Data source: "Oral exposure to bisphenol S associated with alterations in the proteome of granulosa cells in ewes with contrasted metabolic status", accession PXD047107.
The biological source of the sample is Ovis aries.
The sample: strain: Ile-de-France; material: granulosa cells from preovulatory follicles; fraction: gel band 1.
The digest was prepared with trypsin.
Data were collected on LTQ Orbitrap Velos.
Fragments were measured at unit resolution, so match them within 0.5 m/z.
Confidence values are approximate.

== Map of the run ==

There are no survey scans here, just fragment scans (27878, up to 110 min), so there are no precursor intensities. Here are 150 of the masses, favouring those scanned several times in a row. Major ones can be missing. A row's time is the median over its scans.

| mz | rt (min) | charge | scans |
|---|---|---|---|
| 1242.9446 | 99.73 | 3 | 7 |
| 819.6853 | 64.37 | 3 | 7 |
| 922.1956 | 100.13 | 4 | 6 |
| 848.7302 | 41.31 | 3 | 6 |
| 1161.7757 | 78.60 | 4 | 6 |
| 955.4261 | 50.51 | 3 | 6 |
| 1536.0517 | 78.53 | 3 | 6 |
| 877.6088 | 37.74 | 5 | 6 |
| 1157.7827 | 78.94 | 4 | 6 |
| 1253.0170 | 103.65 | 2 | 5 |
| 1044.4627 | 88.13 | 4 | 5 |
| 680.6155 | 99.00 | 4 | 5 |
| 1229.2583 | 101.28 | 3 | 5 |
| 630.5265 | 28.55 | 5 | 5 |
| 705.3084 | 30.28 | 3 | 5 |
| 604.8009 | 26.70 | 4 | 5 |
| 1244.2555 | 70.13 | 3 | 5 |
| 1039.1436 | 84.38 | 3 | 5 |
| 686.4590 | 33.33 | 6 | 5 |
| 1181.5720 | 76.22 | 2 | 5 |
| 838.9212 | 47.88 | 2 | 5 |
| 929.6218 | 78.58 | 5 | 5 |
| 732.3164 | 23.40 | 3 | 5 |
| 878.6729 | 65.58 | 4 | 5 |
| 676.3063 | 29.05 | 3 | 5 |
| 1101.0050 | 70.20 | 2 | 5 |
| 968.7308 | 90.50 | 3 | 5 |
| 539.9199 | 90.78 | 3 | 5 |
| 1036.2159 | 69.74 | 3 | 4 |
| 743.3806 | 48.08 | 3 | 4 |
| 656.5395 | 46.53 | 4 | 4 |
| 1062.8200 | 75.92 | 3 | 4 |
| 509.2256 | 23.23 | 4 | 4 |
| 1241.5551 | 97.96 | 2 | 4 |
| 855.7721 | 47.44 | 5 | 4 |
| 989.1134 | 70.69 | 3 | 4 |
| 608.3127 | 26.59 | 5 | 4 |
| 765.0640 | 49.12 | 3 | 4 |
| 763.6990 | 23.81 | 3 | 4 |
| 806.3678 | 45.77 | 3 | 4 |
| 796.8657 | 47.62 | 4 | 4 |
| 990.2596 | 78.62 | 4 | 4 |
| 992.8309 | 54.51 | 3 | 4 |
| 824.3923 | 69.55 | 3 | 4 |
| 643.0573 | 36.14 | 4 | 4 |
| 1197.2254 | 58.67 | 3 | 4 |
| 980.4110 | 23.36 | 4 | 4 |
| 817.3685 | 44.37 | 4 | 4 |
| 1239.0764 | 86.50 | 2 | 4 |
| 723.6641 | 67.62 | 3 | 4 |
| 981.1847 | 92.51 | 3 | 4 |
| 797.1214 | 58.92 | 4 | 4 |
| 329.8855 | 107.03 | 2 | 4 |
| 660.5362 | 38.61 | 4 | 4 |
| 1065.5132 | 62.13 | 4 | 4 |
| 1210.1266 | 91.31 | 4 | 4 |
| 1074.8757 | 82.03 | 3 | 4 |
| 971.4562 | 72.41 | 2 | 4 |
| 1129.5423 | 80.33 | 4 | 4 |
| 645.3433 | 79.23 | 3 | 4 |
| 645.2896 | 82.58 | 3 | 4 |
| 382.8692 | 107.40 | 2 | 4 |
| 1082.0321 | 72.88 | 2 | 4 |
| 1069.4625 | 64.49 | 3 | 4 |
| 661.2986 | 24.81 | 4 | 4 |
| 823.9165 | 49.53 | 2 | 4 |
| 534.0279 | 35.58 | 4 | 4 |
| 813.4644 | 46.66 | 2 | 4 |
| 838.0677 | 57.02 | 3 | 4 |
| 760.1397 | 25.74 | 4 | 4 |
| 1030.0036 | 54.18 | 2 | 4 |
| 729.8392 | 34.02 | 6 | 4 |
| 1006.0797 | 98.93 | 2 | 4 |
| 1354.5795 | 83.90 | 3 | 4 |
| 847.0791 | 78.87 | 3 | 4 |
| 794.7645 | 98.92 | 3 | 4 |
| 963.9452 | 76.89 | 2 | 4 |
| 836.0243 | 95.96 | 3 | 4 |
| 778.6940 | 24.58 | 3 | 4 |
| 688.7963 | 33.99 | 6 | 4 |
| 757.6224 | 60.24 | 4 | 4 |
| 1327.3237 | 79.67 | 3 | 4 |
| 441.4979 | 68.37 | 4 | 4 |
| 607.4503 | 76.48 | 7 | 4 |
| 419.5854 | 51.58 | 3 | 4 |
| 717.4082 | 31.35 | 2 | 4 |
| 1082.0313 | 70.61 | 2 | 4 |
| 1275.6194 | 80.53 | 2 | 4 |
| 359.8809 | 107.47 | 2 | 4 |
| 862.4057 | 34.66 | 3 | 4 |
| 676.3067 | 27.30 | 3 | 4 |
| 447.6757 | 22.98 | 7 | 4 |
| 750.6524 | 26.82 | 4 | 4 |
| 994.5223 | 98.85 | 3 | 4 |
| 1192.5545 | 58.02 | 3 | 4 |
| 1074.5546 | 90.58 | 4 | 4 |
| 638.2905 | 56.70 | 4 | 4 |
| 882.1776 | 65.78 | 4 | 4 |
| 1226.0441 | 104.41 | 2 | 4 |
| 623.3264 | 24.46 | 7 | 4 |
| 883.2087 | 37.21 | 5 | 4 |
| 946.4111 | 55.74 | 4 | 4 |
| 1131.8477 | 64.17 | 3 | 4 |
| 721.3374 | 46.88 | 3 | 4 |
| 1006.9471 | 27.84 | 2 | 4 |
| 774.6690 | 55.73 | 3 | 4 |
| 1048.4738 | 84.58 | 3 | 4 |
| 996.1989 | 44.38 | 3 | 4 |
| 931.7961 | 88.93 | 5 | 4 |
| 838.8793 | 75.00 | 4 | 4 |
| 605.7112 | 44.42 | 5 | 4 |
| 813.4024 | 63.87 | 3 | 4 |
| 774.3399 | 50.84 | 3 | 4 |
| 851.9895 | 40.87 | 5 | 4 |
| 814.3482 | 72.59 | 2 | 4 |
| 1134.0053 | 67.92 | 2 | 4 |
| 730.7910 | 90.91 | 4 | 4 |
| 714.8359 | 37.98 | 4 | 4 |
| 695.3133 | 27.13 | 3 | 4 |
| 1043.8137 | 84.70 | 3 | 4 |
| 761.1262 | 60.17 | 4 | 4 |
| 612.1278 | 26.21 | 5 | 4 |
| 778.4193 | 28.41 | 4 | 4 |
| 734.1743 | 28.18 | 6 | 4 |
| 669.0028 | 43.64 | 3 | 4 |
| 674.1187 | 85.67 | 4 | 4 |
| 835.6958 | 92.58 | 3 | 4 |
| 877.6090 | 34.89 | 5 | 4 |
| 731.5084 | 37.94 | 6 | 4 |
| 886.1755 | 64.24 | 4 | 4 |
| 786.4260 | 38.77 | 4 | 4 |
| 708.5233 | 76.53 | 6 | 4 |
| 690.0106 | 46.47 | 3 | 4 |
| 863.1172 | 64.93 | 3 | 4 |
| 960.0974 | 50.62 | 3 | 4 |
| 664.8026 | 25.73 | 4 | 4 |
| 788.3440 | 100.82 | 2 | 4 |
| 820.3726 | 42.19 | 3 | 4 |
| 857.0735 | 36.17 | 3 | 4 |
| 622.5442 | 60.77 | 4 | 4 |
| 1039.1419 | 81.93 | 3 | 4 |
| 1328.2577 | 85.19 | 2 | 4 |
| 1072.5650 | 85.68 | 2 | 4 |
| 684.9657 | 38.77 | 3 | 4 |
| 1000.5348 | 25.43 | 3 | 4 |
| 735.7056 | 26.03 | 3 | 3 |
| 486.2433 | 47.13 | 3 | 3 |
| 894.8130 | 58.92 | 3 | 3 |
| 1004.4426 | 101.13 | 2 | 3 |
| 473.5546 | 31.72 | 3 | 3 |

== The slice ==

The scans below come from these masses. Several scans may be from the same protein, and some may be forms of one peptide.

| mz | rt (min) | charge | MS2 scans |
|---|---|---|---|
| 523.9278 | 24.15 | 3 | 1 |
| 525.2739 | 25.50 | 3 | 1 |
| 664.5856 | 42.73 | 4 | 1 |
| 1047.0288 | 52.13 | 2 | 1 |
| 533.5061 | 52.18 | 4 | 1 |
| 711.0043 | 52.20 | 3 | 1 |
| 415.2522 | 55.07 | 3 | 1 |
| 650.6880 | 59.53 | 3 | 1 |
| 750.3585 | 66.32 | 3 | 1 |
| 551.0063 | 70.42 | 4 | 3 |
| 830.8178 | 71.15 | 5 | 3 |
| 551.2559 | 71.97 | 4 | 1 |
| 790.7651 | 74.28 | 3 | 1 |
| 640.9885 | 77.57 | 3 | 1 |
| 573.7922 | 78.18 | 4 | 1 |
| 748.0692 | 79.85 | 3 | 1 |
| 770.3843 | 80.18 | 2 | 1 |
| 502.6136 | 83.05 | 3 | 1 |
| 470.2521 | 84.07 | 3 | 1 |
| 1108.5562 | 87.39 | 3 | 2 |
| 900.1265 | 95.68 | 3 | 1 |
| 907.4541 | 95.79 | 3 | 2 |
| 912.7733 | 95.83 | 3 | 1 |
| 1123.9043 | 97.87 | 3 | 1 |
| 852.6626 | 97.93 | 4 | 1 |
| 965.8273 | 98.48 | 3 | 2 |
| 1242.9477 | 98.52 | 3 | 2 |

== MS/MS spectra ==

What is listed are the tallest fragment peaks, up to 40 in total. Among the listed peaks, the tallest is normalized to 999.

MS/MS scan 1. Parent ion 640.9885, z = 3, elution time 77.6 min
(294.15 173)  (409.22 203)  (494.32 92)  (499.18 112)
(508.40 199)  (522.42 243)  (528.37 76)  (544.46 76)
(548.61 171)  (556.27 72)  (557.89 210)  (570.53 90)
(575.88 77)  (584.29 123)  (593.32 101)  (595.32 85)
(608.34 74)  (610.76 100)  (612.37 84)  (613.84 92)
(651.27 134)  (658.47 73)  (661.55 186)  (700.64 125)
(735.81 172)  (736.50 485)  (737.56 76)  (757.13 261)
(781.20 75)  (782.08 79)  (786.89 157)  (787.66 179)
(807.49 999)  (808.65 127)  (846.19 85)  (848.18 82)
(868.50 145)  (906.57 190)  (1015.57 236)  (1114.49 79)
Fragment annotation: 294.15 -> y(2); 409.22 -> y(3); 522.42 -> y(4); 736.50 -> y(6); 807.49 -> y(7); 906.57 -> y(8); 595.32 -> b(5); 868.50 -> b(8); 1015.57 -> b(9); 508.40 -> b(9) 2+; 1114.49 -> b(10); 557.89 -> b(10) 2+; 593.32 -> b(11) 2+; 651.27 -> b(12) 2+; 700.64 -> b(13) 2+; 757.13 -> b(14) 2+; 737.56 -> y(6) iso1; 808.65 -> y(7) iso1
Best hit: ALLHC[Carbamidomethyl]EGSFVADVIDFK 99%

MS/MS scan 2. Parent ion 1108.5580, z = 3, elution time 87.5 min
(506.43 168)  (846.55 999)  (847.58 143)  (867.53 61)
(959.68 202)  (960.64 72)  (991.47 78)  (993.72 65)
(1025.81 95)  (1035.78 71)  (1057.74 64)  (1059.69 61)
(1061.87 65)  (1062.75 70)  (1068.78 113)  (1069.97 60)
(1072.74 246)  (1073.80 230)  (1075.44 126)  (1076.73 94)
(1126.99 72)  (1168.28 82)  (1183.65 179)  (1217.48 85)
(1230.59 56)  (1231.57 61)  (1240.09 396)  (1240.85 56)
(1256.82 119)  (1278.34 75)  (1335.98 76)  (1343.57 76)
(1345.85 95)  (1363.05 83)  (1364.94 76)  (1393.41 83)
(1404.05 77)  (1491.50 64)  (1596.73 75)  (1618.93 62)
Fragment annotation: 846.55 -> y(7); 959.68 -> y(8); 1072.74 -> y(9); 1256.82 -> y(11); 1404.05 -> y(12); 1345.85 -> y(23) 2+; 1491.50 -> y(25) 2+; 1240.09 -> b(22) 2+; 1057.74 -> b(10)-H2O; 1025.81 -> b(18)-H2O 2+; 506.43 -> y(4) or b(5); 847.58 -> y(7) iso1; 960.64 -> y(8) iso1
Best hit: LASAYQAEQLQSYC[Carbamidomethyl]GHLFAILIPQDPSFR 90%

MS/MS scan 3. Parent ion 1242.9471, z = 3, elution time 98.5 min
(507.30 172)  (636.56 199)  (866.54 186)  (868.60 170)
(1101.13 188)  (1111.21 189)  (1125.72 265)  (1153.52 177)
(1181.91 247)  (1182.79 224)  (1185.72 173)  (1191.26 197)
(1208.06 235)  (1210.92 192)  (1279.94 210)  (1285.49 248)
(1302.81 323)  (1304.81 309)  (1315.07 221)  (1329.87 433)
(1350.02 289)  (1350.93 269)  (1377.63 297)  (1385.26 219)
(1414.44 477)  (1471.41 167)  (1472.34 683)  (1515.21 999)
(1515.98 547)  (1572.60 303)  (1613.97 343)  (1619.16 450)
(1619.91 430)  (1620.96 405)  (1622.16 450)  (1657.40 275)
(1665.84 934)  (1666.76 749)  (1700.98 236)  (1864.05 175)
Fragment annotation: 507.30 -> y(5); 1125.72 -> y(10); 1329.87 -> y(12); 1350.02 -> y(26) 2+; 1385.26 -> y(27) 2+; 1471.41 -> y(29) 2+; 1515.21 -> y(30) 2+; 1622.16 -> y(32) 2+; 1700.98 -> y(34) 2+; 1153.52 -> b(14)-H2O; 636.56 -> y(6) or y(11) 2+
Best hit: TGPAASTLSDGAAAEALVESSEVAVIGFFKDVESDSAK 90%

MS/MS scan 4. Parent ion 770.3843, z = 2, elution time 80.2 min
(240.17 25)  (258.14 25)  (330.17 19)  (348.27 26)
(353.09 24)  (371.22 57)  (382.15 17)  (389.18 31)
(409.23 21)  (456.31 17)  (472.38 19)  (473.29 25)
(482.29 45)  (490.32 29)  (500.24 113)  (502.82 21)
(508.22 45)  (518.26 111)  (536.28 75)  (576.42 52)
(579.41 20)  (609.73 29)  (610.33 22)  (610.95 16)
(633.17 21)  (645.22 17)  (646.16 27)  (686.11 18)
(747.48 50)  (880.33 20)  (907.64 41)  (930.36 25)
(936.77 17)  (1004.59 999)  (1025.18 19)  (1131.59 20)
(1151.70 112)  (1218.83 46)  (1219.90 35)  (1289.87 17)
Fragment annotation: 409.23 -> y(3); 579.41 -> y(5); 747.48 -> y(7); 907.64 -> y(8); 1004.59 -> y(9); 502.82 -> y(9) 2+; 1151.70 -> y(10); 576.42 -> y(10) 2+; 389.18 -> b(4); 536.28 -> b(5); 1131.59 -> b(11); 258.14 -> b(3)-H2O; 371.22 -> b(4)-H2O; 518.26 -> b(5)-H2O; 508.22 -> a(5)
Best hit: STSLFPC[Carbamidomethyl]PAGLFSR 90%

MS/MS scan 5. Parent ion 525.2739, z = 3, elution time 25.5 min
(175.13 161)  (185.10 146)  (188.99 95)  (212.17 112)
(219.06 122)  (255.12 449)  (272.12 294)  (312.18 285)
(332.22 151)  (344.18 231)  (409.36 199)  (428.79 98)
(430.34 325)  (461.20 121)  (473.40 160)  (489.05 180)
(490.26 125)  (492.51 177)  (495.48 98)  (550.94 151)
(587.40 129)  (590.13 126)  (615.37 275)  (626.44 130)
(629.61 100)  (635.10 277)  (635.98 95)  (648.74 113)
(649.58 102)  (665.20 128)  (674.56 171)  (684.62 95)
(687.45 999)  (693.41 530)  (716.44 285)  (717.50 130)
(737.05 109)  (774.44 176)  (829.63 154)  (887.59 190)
Fragment annotation: 687.45 -> y(6); 550.94 -> y(10) 2+; 615.37 -> y(11) 2+; 693.41 -> y(13) 2+; 737.05 -> y(14) 2+; 188.99 -> b(2); 774.44 -> b(8); 887.59 -> b(9); 665.20 -> y(12) 2+ or b(13) 2+
Best hit: TSGVEGDKIPTENVK 99%

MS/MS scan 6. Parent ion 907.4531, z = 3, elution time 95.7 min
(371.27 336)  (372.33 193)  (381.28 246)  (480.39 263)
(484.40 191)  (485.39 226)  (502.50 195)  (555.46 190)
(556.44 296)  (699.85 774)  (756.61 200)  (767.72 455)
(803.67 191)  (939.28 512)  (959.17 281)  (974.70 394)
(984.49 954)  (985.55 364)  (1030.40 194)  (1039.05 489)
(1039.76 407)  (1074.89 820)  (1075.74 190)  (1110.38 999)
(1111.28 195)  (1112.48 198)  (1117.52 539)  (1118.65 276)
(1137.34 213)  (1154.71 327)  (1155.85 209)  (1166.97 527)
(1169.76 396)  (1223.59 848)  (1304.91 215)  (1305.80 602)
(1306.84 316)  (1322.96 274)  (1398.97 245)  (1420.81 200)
Fragment annotation: 381.28 -> y(3); 480.39 -> y(4); 984.49 -> y(9); 1154.71 -> y(11); 1398.97 -> y(13); 699.85 -> y(13) 2+; 756.61 -> y(14) 2+; 939.28 -> y(17) 2+; 974.70 -> y(18) 2+; 1039.05 -> y(19) 2+; 1074.89 -> y(20) 2+; 1110.38 -> y(21) 2+; 1166.97 -> y(22) 2+; 1223.59 -> y(23) 2+; 502.50 -> b(4); 1322.96 -> b(12); 371.27 -> b(3)-H2O; 484.40 -> b(4)-H2O; 485.39 -> b(4)-NH3; 555.46 -> b(5)-H2O; 556.44 -> b(5)-NH3; 803.67 -> b(15)-H2O 2+; 985.55 -> y(9) iso1; 1155.85 -> y(11) iso1
Best hit: QFLLAAEAIDDIPFGITSNSDVFSK + a sodium ion in place of a proton (+21.982 Da) (site open) 90%

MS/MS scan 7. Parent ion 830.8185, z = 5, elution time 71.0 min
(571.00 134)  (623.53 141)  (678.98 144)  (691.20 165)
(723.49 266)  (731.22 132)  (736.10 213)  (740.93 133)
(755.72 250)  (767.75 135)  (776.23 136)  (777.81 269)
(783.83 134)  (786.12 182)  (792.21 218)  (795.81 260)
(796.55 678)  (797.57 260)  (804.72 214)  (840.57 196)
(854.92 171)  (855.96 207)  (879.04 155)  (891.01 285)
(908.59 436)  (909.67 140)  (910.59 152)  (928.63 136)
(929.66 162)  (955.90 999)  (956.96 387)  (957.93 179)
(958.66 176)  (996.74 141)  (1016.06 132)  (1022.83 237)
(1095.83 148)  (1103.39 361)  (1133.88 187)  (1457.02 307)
Fragment annotation: no assignments
Best hit: no reliable match

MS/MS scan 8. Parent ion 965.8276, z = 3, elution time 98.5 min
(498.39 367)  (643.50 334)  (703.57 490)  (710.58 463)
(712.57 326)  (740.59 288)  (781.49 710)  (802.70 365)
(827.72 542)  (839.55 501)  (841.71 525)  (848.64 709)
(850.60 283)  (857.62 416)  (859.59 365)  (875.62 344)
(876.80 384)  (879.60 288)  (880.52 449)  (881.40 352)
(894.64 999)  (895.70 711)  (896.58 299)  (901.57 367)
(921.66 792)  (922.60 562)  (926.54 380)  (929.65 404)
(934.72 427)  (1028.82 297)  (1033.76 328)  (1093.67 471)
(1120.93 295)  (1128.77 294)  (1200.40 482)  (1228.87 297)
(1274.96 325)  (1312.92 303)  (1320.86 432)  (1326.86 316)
Fragment annotation: 498.39 -> y(4); 710.58 -> y(6); 781.49 -> y(7); 880.52 -> y(8); 1312.92 -> y(12); 1320.86 -> y(27) 2+; 901.57 -> b(10); 1093.67 -> b(24) 2+
Best hit: TGPAASTLSDGAAAEALVESSEVAVIGFFK 60%

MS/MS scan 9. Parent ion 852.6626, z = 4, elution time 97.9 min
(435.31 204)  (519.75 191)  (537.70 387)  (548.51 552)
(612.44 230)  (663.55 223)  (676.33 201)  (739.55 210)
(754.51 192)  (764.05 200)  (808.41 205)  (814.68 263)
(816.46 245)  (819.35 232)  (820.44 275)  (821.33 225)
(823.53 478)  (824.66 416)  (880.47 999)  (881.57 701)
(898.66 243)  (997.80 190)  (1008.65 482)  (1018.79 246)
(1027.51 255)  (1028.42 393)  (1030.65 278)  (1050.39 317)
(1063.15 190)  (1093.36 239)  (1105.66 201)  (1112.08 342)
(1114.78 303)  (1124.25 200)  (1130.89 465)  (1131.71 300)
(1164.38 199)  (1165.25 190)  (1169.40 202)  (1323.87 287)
Fragment annotation: no assignments
Best hit: no confident match

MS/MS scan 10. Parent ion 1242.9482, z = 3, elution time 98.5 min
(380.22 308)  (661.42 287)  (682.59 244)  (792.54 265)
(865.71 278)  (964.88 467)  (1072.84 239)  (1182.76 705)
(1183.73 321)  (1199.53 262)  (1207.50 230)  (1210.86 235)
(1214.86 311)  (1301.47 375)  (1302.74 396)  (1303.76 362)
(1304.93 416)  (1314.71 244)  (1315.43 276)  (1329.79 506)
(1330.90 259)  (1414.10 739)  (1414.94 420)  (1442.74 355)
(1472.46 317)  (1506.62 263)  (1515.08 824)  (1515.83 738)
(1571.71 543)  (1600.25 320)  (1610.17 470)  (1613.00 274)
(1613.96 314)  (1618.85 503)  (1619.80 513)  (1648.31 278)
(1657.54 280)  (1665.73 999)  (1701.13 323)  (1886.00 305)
Same precursor as scan 3 and at about the same time. Recurring here: scan 3's y(12), y(30) 2+ and y(34) 2+.
Fragment annotation: 1329.79 -> y(12); 1442.74 -> y(13); 1072.84 -> y(20) 2+; 1414.10 -> y(28) 2+; 1515.08 -> y(30) 2+; 1571.71 -> y(31) 2+; 1665.73 -> y(33) 2+; 1701.13 -> y(34) 2+; 792.54 -> b(18) 2+; 1199.53 -> b(26) 2+; 1301.47 -> b(28) 2+; 380.22 -> b(5)-H2O; 1613.00 -> y(15) or y(32)-H2O 2+; 1330.90 -> y(12) iso1
Best hit: TGPAASTLSDGAAAEALVESSEVAVIGFFKDVESDSAK 90%

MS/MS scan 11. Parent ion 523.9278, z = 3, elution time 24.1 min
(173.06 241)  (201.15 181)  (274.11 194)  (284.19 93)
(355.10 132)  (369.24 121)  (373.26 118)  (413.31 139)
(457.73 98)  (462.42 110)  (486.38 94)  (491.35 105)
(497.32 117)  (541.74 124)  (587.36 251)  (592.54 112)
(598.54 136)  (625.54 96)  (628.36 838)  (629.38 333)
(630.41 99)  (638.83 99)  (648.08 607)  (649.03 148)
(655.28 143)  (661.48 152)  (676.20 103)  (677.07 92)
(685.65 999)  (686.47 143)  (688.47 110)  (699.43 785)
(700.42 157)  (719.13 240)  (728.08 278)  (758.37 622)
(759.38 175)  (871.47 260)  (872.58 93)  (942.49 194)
Fragment annotation: 284.19 -> y(2); 355.10 -> y(3); 628.36 -> y(5); 699.43 -> y(6); 758.37 -> b(6); 871.47 -> b(7); 942.49 -> b(8); 497.32 -> b(4)-NH3 or y(4)-H2O; 700.42 -> y(6) iso1; 759.38 -> b(6) iso1; 872.58 -> b(7) iso1
Best hit: VREEDELAIC[Carbamidomethyl]AHK 99%

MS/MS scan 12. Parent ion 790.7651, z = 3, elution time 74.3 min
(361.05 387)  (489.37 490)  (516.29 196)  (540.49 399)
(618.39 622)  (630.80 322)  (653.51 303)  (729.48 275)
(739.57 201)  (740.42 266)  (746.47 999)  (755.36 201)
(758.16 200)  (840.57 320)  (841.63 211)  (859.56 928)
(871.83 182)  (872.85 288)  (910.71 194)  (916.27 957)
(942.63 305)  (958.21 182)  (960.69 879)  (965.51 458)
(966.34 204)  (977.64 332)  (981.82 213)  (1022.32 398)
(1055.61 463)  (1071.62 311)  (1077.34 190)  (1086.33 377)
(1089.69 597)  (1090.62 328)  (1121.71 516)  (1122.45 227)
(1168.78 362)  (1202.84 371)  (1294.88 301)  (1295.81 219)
Fragment annotation: 489.37 -> y(4); 618.39 -> y(5); 746.47 -> y(6); 859.56 -> y(7); 960.69 -> y(8); 1089.69 -> y(9); 1202.84 -> y(10); 916.27 -> y(16) 2+; 965.51 -> y(17) 2+; 1022.32 -> y(18) 2+; 1086.33 -> y(19) 2+; 1121.71 -> y(20) 2+; 540.49 -> b(5); 653.51 -> b(6); 740.42 -> b(7); 1055.61 -> b(10); 1168.78 -> b(11); 729.48 -> y(6)-NH3; 1077.34 -> y(19)-H2O 2+; 1090.62 -> y(9) iso1
Best hit: KAQLVLSGEELLETLQEKGER 99%

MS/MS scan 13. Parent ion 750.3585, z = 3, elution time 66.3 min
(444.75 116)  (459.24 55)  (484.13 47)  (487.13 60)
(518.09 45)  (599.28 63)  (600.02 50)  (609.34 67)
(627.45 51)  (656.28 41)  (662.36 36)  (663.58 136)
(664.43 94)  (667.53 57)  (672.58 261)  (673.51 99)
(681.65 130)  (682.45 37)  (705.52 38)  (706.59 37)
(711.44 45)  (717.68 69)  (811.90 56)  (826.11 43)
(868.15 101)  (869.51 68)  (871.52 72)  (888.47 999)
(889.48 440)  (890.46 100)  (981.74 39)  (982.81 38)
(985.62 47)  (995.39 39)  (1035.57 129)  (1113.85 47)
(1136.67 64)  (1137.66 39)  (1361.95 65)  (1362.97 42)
Fragment annotation: 662.36 -> y(6); 888.47 -> y(8); 444.75 -> y(8) 2+; 1035.57 -> y(9); 1136.67 -> y(10); 811.90 -> y(14) 2+; 459.24 -> b(4); 627.45 -> b(6); 871.52 -> b(8); 681.65 -> b(12) 2+; 609.34 -> b(6)-H2O; 672.58 -> b(12)-H2O 2+; 889.48 -> y(8) iso1; 1137.66 -> y(10) iso1
Best hit: DKNTPAPFIETFPEDEEAAK 90%

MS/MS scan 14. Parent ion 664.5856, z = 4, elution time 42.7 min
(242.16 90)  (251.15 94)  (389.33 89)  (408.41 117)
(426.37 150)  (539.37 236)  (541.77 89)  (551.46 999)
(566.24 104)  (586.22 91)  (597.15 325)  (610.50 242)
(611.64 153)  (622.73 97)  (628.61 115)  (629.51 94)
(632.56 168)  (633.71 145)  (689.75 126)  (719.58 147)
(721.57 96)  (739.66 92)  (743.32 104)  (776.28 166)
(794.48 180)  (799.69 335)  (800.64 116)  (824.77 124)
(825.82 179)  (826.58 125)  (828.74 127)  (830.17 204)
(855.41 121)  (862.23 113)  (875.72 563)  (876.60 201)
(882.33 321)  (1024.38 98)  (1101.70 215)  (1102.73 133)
Fragment annotation: 426.37 -> y(4); 539.37 -> y(5); 610.50 -> y(6); 739.66 -> y(7); 719.58 -> y(13) 2+; 825.82 -> y(15) 2+; 882.33 -> y(16) 2+; 830.17 -> y(22) 3+; 794.48 -> b(7); 408.41 -> y(4)-H2O; 721.57 -> y(7)-H2O; 776.28 -> y(14) 2+ or b(7)-H2O
Best hit: APDEEDHVLVLHKGNFDEALAAHK 99%

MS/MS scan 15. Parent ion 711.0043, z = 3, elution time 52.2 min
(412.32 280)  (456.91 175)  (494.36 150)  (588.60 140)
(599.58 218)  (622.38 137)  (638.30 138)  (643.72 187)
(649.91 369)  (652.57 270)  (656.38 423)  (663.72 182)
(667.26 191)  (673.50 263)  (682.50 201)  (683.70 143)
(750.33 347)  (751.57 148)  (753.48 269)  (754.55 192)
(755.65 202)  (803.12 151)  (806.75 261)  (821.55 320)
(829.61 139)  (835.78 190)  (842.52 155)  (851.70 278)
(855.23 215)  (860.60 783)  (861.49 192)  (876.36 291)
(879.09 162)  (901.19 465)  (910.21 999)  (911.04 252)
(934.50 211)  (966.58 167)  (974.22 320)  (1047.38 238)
Fragment annotation: 494.36 -> y(4); 622.38 -> y(5); 750.33 -> y(6); 821.55 -> y(7); 934.50 -> y(8); 652.57 -> y(11) 2+; 803.12 -> y(14) 2+; 860.60 -> y(15) 2+; 910.21 -> y(16) 2+; 974.22 -> y(17) 2+; 649.91 -> y(17) 3+; 673.50 -> y(18) 3+; 412.32 -> b(4); 599.58 -> b(11) 2+; 755.65 -> b(14) 2+; 901.19 -> b(16) 2+; 682.50 -> b(13)-H2O 2+ or b(7)-NH3
Best hit: LAKVDATEESDLAQQYGVR + a calcium ion in place of two protons (+37.947 Da) (site open) 90%

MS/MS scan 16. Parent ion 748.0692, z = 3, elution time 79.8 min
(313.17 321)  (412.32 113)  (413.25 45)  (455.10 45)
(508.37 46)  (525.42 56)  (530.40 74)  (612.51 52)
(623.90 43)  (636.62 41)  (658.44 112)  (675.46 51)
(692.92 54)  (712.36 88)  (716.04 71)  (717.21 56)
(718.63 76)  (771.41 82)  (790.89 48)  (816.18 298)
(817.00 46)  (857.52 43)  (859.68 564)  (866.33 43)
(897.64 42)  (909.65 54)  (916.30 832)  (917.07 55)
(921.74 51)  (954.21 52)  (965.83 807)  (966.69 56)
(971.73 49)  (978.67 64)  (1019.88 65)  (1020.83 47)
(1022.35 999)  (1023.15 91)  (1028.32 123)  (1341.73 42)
Compared with scan 12, the neutral mass is about 128.09 Da lighter. The peaks in common include that scan's y(16) 2+, y(17) 2+ and y(18) 2+. Shifted by that mass: scan 12's b(5) to 412.32 (b(4) here), b(6) to 525.42 (b(5) here), b(7) to 612.51 (b(6) here).
Fragment annotation: 658.44 -> y(11) 2+; 816.18 -> y(14) 2+; 916.30 -> y(16) 2+; 965.83 -> y(17) 2+; 1022.35 -> y(18) 2+; 313.17 -> b(3); 412.32 -> b(4); 525.42 -> b(5); 612.51 -> b(6); 508.37 -> b(5)-NH3; 909.65 -> b(9)-H2O; 859.68 -> y(7) or y(15) 2+
Best hit: AQLVLSGEELLETLQEKGER 90%

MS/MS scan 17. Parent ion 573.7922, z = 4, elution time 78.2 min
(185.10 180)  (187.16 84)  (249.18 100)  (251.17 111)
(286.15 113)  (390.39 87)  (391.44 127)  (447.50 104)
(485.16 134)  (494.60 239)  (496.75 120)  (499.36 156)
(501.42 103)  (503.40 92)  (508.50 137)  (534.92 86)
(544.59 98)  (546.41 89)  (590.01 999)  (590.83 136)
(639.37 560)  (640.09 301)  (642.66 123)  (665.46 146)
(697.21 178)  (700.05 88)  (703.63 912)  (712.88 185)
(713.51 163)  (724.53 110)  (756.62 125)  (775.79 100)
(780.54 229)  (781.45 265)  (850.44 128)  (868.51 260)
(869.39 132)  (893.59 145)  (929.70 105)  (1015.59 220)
Against scan 1, the neutral mass is about 371.20 Da heavier. Shared peaks include scan 1's b(8), b(9) and b(9) 2+. Moved by the same mass: that scan's y(2) to 665.46 (y(5) here), y(3) to 780.54 (y(6) here), y(4) to 893.59 (y(7) here).
Fragment annotation: 390.39 -> y(3); 665.46 -> y(5); 780.54 -> y(6); 893.59 -> y(7); 447.50 -> y(7) 2+; 590.01 -> y(10) 2+; 639.37 -> y(11) 2+; 712.88 -> y(12) 2+; 756.62 -> y(13) 2+; 929.70 -> y(16) 2+; 703.63 -> y(18) 3+; 185.10 -> b(2); 724.53 -> b(6); 781.45 -> b(7); 391.44 -> b(7) 2+; 868.51 -> b(8); 1015.59 -> b(9); 508.50 -> b(9) 2+; 850.44 -> b(8)-H2O; 869.39 -> b(8) iso1
Best hit: ALLHC[Carbamidomethyl]EGSFVADVIDFKGWK 99%

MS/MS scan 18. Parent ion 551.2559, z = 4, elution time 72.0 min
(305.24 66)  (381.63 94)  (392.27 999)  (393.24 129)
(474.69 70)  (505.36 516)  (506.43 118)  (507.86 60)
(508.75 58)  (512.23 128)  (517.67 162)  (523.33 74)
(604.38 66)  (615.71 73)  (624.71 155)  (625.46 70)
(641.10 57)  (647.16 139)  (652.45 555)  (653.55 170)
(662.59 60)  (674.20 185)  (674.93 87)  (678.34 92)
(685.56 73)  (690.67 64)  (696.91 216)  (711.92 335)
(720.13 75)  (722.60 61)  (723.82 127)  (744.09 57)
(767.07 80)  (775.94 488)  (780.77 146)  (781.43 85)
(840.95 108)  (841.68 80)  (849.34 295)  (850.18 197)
Fragment annotation: 775.94 -> y(12) 2+; 517.67 -> y(12) 3+; 849.34 -> y(13) 2+; 392.27 -> b(3); 505.36 -> b(4); 652.45 -> b(5); 647.16 -> b(10) 2+; 767.07 -> y(12)-H2O 2+; 393.24 -> b(3) iso1; 506.43 -> b(4) iso1; 653.55 -> b(5) iso1
Best hit: MLFLM[Oxidation]MC[Carbamidomethyl]HPN[Deamidated]FDKMLEK 65%; or MLFLMM[Oxidation]C[Carbamidomethyl]HPN[Deamidated]FDKMLEK 5%; or MLFLMMC[Carbamidomethyl]HPN[Deamidated]FDKM[Oxidation]LEK 5%

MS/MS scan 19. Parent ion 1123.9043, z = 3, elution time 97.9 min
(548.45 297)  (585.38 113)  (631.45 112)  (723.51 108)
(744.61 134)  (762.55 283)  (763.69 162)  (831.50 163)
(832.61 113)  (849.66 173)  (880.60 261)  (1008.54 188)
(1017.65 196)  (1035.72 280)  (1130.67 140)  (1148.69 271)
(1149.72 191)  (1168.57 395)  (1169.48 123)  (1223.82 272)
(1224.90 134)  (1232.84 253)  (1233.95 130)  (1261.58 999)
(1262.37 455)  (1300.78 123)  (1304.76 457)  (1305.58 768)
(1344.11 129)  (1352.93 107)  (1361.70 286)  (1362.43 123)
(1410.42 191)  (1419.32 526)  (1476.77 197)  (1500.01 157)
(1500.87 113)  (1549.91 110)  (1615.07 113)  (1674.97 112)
Fragment annotation: 548.45 -> y(4); 880.60 -> y(7); 1008.54 -> y(8); 1223.82 -> y(10); 1352.93 -> y(11); 1500.01 -> y(12); 1168.57 -> y(20) 2+; 1232.84 -> y(21) 2+; 1261.58 -> y(22) 2+; 1304.76 -> y(23) 2+; 762.55 -> b(7); 849.66 -> b(8); 1035.72 -> b(10); 1148.69 -> b(11); 631.45 -> b(6)-H2O; 744.61 -> b(7)-H2O; 831.50 -> b(8)-H2O; 1130.67 -> b(11)-H2O; 1017.65 -> b(10)-H2O or y(27) 3+; 763.69 -> b(7) iso1; 832.61 -> b(8)-H2O iso1; 1149.72 -> b(11) iso1; 1224.90 -> y(10) iso1
Best hit: GVYTLDLSGELPAALEQIFESQKGC[Carbamidomethyl]DLFIR 90%

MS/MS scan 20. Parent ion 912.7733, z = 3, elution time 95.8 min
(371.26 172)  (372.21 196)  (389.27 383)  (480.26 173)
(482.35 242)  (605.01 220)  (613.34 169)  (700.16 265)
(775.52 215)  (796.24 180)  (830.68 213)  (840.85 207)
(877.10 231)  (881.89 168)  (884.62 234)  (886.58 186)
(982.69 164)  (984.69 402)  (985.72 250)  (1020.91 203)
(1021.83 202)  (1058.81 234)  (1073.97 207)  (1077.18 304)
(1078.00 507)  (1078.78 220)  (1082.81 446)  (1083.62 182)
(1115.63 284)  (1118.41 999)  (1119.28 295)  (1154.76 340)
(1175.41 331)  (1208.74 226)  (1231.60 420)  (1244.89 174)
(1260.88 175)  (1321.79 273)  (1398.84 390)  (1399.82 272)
Fragment annotation: 480.26 -> y(4); 984.69 -> y(9); 1154.76 -> y(11); 1398.84 -> y(13); 700.16 -> y(13) 2+; 982.69 -> y(18) 2+; 1082.81 -> y(20) 2+; 1118.41 -> y(21) 2+; 389.27 -> b(3); 877.10 -> b(16) 2+; 371.26 -> b(3)-H2O; 372.21 -> b(3)-NH3; 1208.74 -> b(11)-NH3; 985.72 -> y(9) iso1; 1399.82 -> y(13) iso1
Best hit: QFLLAAEAIDDIPFGITSNSDVFSK with a calcium ion in place of two protons (+37.947 Da) (unlocalised) 40%

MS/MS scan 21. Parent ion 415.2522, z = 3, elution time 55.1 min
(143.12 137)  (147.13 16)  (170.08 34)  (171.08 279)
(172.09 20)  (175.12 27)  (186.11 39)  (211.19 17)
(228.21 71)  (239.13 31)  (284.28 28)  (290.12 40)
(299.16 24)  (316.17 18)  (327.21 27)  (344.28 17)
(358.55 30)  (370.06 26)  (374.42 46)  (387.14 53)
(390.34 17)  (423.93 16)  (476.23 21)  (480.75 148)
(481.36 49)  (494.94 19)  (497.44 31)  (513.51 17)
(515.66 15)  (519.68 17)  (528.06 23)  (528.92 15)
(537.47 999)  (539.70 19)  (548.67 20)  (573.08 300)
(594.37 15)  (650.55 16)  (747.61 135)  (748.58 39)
Fragment annotation: 650.55 -> y(5); 747.61 -> y(6); 374.42 -> y(6) 2+; 480.75 -> y(8) 2+; 573.08 -> y(10) 2+; 171.08 -> b(2); 284.28 -> b(3); 497.44 -> b(5); 537.47 -> y(4) or y(9) 2+; 748.58 -> y(6) iso1
Best hit: VAINVPIFKDK 99%

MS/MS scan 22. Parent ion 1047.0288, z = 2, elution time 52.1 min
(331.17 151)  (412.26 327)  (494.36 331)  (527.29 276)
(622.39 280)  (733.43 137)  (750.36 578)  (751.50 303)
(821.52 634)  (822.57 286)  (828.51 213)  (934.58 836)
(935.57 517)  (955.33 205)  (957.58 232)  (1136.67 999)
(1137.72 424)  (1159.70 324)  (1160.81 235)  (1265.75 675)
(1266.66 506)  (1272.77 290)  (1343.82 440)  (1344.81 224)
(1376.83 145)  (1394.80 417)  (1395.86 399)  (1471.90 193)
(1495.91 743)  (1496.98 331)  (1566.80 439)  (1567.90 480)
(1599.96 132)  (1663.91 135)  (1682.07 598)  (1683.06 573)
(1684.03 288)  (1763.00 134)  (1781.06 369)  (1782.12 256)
Against scan 15, this peptide measures about 37.95 Da lighter. The peaks in common include scan 15's y(4), y(5), y(6), y(7) and y(8). Moved by the same mass, divided by the ion's charge: scan 15's y(17) 2+ to 955.33.
Fragment annotation: 331.17 -> y(3); 494.36 -> y(4); 622.39 -> y(5); 750.36 -> y(6); 821.52 -> y(7); 934.58 -> y(8); 1136.67 -> y(10); 1265.75 -> y(11); 1394.80 -> y(12); 1495.91 -> y(13); 1566.80 -> y(14); 1682.07 -> y(15); 1781.06 -> y(16); 955.33 -> y(17) 2+; 527.29 -> b(5); 828.51 -> b(8); 957.58 -> b(9); 1159.70 -> b(11); 1272.77 -> b(12); 1343.82 -> b(13); 1471.90 -> b(14); 1599.96 -> b(15); 1763.00 -> b(16); 733.43 -> y(6)-NH3; 1376.83 -> y(12)-H2O; 1663.91 -> y(15)-H2O; 751.50 -> y(6) iso1; 822.57 -> y(7) iso1; 935.57 -> y(8) iso1; 1137.72 -> y(10) iso1; 1160.81 -> b(11) iso1; 1266.66 -> y(11) iso1; 1344.81 -> b(13) iso1; 1395.86 -> y(12) iso1; 1496.98 -> y(13) iso1; 1567.90 -> y(14) iso1; 1683.06 -> y(15) iso1; 1782.12 -> y(16) iso1
Best hit: LAKVDATEESDLAQQYGVR 99%

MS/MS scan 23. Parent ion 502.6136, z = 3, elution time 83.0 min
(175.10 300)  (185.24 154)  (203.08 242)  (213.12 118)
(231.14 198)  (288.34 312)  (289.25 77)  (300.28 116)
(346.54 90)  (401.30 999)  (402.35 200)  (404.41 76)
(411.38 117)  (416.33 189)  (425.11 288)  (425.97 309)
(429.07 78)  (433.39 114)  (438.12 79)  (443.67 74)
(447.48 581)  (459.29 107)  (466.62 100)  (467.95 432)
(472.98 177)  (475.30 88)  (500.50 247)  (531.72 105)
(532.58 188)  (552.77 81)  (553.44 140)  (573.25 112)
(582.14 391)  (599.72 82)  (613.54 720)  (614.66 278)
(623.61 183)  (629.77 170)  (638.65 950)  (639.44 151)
Fragment annotation: 175.10 -> y(1); 288.34 -> y(2); 401.30 -> y(3); 500.50 -> y(4); 613.54 -> y(5); 532.58 -> y(9) 2+; 582.14 -> y(10) 2+; 638.65 -> y(11) 2+; 231.14 -> b(2); 447.48 -> b(8) 2+; 553.44 -> b(10) 2+; 213.12 -> b(2)-H2O; 438.12 -> b(8)-H2O 2+; 203.08 -> a(2); 402.35 -> y(3) iso1; 614.66 -> y(5) iso1
Best hit: TELVVPSELVLLR + a calcium ion in place of two protons (+37.947 Da) (site open) 90%

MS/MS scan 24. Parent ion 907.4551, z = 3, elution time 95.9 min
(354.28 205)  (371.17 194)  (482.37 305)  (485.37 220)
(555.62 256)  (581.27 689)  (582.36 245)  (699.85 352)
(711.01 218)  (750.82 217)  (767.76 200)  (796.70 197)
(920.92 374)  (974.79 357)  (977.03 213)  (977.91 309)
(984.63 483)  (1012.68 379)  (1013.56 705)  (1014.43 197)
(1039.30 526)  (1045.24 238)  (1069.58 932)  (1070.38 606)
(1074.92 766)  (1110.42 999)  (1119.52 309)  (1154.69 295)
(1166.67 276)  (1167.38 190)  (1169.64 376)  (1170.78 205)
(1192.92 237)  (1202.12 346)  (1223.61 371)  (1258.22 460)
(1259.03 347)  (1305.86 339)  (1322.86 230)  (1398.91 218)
Fragment annotation: 984.63 -> y(9); 1154.69 -> y(11); 1398.91 -> y(13); 699.85 -> y(13) 2+; 974.79 -> y(18) 2+; 1039.30 -> y(19) 2+; 1074.92 -> y(20) 2+; 1110.42 -> y(21) 2+; 1166.67 -> y(22) 2+; 1223.61 -> y(23) 2+; 1322.86 -> b(12); 371.17 -> b(3)-H2O; 485.37 -> b(4)-NH3
Best hit: QFLLAAEAIDDIPFGITSNSDVFSK with a sodium ion in place of a proton (+21.982 Da); the site is not settled 40%

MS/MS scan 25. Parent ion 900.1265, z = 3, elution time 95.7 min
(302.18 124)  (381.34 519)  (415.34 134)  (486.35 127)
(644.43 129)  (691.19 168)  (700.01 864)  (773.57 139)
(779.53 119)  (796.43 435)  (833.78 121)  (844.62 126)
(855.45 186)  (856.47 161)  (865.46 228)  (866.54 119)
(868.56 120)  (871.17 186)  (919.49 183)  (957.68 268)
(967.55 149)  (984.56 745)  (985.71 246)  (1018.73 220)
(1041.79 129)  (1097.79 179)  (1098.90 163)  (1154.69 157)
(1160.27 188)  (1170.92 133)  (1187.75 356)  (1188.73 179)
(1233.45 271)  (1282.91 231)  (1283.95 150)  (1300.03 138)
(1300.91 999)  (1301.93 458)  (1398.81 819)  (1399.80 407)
Compared with scan 6, this peptide measures about 21.98 Da lighter. Shared peaks include that scan's y(3), y(9), y(11) and y(13). Moved by the same mass: scan 6's b(12) to 1300.91.
Fragment annotation: 381.34 -> y(3); 796.43 -> y(7); 984.56 -> y(9); 1097.79 -> y(10); 1154.69 -> y(11); 1398.81 -> y(13); 644.43 -> b(6); 773.57 -> b(7); 844.62 -> b(8); 957.68 -> b(9); 1187.75 -> b(11); 1300.91 -> b(12); 1233.45 -> b(23) 2+; 779.53 -> y(7)-NH3; 865.46 -> y(8)-H2O; 967.55 -> y(9)-NH3; 985.71 -> y(9) iso1; 1188.73 -> b(11) iso1; 1301.93 -> b(12) iso1; 1399.80 -> y(13) iso1
Best hit: QFLLAAEAIDDIPFGITSNSDVFSK 99%

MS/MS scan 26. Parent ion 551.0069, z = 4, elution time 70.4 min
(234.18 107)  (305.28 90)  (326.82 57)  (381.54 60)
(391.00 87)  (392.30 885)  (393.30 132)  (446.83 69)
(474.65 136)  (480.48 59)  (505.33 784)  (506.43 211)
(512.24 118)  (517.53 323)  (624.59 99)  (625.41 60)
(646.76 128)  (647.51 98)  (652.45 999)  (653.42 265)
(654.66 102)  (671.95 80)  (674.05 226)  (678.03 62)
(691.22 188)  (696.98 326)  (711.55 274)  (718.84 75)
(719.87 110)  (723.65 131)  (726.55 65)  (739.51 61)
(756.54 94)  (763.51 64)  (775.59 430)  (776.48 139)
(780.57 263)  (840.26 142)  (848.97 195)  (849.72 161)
Fragment annotation: 763.51 -> y(6); 775.59 -> y(12) 2+; 517.53 -> y(12) 3+; 848.97 -> y(13) 2+; 392.30 -> b(3); 505.33 -> b(4); 652.45 -> b(5); 326.82 -> b(5) 2+; 646.76 -> b(10) 2+; 719.87 -> b(11) 2+; 393.30 -> b(3) iso1; 506.43 -> b(4) iso1; 653.42 -> b(5) iso1
Best hit: MLFLM[Oxidation]MC[Carbamidomethyl]HPNFDKMLEK 80%; or MLFLMM[Oxidation]C[Carbamidomethyl]HPNFDKMLEK 5%

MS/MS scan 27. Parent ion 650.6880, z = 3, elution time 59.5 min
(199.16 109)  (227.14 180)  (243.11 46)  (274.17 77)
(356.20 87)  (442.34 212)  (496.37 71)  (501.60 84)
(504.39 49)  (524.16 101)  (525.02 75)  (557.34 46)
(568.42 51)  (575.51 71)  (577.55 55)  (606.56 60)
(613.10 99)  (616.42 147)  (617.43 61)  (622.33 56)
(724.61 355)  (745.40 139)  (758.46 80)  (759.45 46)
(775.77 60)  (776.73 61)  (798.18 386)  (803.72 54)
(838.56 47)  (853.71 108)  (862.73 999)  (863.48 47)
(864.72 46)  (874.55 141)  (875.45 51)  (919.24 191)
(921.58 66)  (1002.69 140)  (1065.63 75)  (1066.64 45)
Fragment annotation: 274.17 -> y(2); 442.34 -> y(4); 616.42 -> y(5); 745.40 -> y(6); 874.55 -> y(7); 1002.69 -> y(8); 501.60 -> y(8) 2+; 724.61 -> y(12) 2+; 798.18 -> y(13) 2+; 862.73 -> y(14) 2+; 575.51 -> y(14) 3+; 919.24 -> y(15) 2+; 613.10 -> y(15) 3+; 227.14 -> b(2); 356.20 -> b(3); 803.72 -> b(13) 2+; 853.71 -> y(14)-H2O 2+; 199.16 -> a(2); 617.43 -> y(5) iso1; 875.45 -> y(7) iso1
Best hit: ILEFFGLKKEEC[Propionamide]PAVR 90%

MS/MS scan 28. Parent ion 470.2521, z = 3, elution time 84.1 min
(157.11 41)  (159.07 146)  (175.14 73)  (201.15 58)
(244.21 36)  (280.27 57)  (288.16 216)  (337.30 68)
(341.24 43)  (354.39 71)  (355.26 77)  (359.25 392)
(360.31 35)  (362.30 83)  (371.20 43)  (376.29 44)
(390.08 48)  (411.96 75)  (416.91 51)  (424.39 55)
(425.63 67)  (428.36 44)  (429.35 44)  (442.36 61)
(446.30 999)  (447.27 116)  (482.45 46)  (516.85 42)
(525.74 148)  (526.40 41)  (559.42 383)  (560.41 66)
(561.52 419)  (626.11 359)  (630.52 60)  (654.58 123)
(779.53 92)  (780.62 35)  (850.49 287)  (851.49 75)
Fragment annotation: 175.14 -> y(1); 850.49 -> y(6); 482.45 -> y(7) 2+; 446.30 -> b(4); 559.42 -> b(5); 280.27 -> b(5) 2+; 424.39 -> b(7) 2+; 157.11 -> y(1)-H2O; 288.16 -> b(2) or y(2); 561.52 -> y(9) 2+ or b(9) 2+; 447.27 -> b(4) iso1; 560.41 -> b(5) iso1; 851.49 -> y(6) iso1
Best hit: MRSALC[Carbamidomethyl]KHHLR 99%

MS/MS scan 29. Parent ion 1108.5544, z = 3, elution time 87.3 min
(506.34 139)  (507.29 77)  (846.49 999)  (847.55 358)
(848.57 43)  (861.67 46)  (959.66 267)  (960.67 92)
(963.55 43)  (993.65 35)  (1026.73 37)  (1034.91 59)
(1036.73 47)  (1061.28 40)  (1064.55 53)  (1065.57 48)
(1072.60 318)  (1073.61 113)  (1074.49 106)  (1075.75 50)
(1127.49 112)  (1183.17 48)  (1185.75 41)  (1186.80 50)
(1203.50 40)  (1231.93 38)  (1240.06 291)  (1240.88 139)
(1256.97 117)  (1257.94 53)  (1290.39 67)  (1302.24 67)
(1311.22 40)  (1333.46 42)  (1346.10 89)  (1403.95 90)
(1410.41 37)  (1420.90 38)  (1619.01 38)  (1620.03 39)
The same precursor as scan 2 and at about the same time. The peaks in common include scan 2's b(22) 2+, y(7), y(8), y(9), y(11), y(12) and y(23) 2+.
Fragment annotation: 846.49 -> y(7); 959.66 -> y(8); 1072.60 -> y(9); 1256.97 -> y(11); 1403.95 -> y(12); 1346.10 -> y(23) 2+; 1075.75 -> b(10); 1203.50 -> b(11); 1034.91 -> b(18) 2+; 1183.17 -> b(21) 2+; 1240.06 -> b(22) 2+; 506.34 -> y(4) or b(5); 847.55 -> y(7) iso1; 960.67 -> y(8) iso1; 1073.61 -> y(9) iso1; 1257.94 -> y(11) iso1
Best hit: LASAYQAEQLQSYC[Carbamidomethyl]GHLFAILIPQDPSFR 90%

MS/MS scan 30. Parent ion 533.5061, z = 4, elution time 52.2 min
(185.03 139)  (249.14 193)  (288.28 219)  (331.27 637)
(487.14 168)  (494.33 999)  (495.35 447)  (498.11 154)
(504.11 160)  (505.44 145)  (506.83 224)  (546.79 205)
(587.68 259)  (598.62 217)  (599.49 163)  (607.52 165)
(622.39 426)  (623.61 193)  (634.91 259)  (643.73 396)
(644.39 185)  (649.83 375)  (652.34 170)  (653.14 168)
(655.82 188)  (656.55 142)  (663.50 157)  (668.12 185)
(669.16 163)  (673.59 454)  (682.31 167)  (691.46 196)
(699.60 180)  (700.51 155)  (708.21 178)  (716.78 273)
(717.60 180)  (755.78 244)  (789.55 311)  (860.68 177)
Against scan 22, the neutral mass is about 37.95 Da heavier. The peaks in common include scan 22's y(3), y(4) and y(5).
Fragment annotation: 331.27 -> y(3); 494.33 -> y(4); 622.39 -> y(5); 587.68 -> y(10) 2+; 652.34 -> y(11) 2+; 716.78 -> y(12) 2+; 860.68 -> y(15) 2+; 649.83 -> y(17) 3+; 673.59 -> y(18) 3+; 699.60 -> b(7); 655.82 -> b(12) 2+; 691.46 -> b(13) 2+; 495.35 -> y(4) iso1
Best hit: LAKVDATEESDLAQQYGVR and a potassium ion in place of a proton (+37.956 Da), position not fixed by the fragments 90%

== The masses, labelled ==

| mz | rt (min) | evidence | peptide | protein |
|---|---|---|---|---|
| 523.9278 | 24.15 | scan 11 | VREEDELAIC[Carbamidomethyl]AHK | Galectin-3-binding protein (A0A6P7EIL1) |
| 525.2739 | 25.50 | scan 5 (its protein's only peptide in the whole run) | TSGVEGDKIPTENVK | TMTC3 (rests on one peptide) |
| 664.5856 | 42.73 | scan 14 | APDEEDHVLVLHKGNFDEALAAHK | Protein disulfide-isomerase (A0A835ZYF0) |
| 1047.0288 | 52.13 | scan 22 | LAKVDATEESDLAQQYGVR | Protein disulfide-isomerase (A0A835ZYF0) |
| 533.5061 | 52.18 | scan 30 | LAKVDATEESDLAQQYGVR, carrying a potassium ion in place of a proton (+37.956 Da) at an undetermined site | Protein disulfide-isomerase (A0A835ZYF0) |
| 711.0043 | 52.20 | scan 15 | LAKVDATEESDLAQQYGVR and a calcium ion in place of two protons (+37.947 Da), position not fixed by the fragments | Protein disulfide-isomerase (A0A835ZYF0) |
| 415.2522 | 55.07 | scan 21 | VAINVPIFKDK | glutamate--cysteine ligase (A0A835ZVB9) |
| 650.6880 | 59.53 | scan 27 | ILEFFGLKKEEC[Propionamide]PAVR | Protein disulfide-isomerase (A0A835ZYF0) |
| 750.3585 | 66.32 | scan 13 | DKNTPAPFIETFPEDEEAAK | glutamate--cysteine ligase (A0A835ZVB9) |
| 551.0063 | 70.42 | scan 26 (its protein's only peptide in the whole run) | MLFLM[Oxidation]MC[Carbamidomethyl]HPNFDKMLEK (site uncertain) | TOGARAM1 (rests on one peptide) |
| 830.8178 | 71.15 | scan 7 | unknown | - |
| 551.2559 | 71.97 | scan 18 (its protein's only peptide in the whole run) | MLFLM[Oxidation]MC[Carbamidomethyl]HPN[Deamidated]FDKMLEK (uncertain) | TOGARAM1, if the peptide is right (rests on one peptide) |
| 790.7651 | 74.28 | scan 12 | KAQLVLSGEELLETLQEKGER | glutamate--cysteine ligase (A0A835ZVB9) |
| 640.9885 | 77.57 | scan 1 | ALLHC[Carbamidomethyl]EGSFVADVIDFK | Galectin-3-binding protein (A0A6P7EIL1) |
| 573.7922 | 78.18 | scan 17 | ALLHC[Carbamidomethyl]EGSFVADVIDFKGWK | Galectin-3-binding protein (A0A6P7EIL1) |
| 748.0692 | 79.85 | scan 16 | AQLVLSGEELLETLQEKGER | glutamate--cysteine ligase (A0A835ZVB9) |
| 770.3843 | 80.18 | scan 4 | STSLFPC[Carbamidomethyl]PAGLFSR | Galectin-3-binding protein (A0A6P7EIL1) |
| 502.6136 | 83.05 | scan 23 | TELVVPSELVLLR + a calcium ion in place of two protons (+37.947 Da) (site open) | Galectin-3-binding protein (A0A6P7EIL1) |
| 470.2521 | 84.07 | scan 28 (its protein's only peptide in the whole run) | MRSALC[Carbamidomethyl]KHHLR | MGMT (rests on one peptide) |
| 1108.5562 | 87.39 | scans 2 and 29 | LASAYQAEQLQSYC[Carbamidomethyl]GHLFAILIPQDPSFR | Galectin-3-binding protein (A0A6P7EIL1) |
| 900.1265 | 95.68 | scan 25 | QFLLAAEAIDDIPFGITSNSDVFSK | Protein disulfide-isomerase (A0A835ZYF0) |
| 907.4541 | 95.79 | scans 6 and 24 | QFLLAAEAIDDIPFGITSNSDVFSK with a sodium ion in place of a proton (+21.982 Da); the site is not settled | Protein disulfide-isomerase (A0A835ZYF0) |
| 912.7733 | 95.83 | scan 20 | QFLLAAEAIDDIPFGITSNSDVFSK, carrying a calcium ion in place of two protons (+37.947 Da) at an undetermined site (only a guess) | Protein disulfide-isomerase (A0A835ZYF0), if the peptide is right |
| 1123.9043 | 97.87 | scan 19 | GVYTLDLSGELPAALEQIFESQKGC[Carbamidomethyl]DLFIR | Galectin-3-binding protein (A0A6P7EIL1) |
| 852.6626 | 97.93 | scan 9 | unknown | - |
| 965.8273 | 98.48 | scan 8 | TGPAASTLSDGAAAEALVESSEVAVIGFFK (uncertain) | Protein disulfide-isomerase (A0A835ZYF0), if the peptide is right |
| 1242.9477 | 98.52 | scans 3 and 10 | TGPAASTLSDGAAAEALVESSEVAVIGFFKDVESDSAK | Protein disulfide-isomerase (A0A835ZYF0) |

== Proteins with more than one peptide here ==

- Scans 1, 2, 4, 11, 17, 19, 23 and 29: 7 peptides of Galectin-3-binding protein (JEQ12_002506, A0A6P7EIL1). These scans cover residues 132-161, 164-176, 233-261, 314-326, 493-512 and 526-539 of its 556 residues.
- Scans 3, 6, 10, 14, 15, 22, 25, 27 and 30: 5 peptides of Protein disulfide-isomerase (JEQ12_002549, A0A835ZYF0). These scans cover residues 21-44, 81-99, 135-197 and 303-318 of its 813 residues. Scans 8, 20 and 24 may belong here too.
- Scans 12, 13, 16 and 21: 4 peptides of glutamate--cysteine ligase (JEQ12_010231, A0A835ZVB9). These scans cover residues 64-84 and 201-229 of its 1068 residues.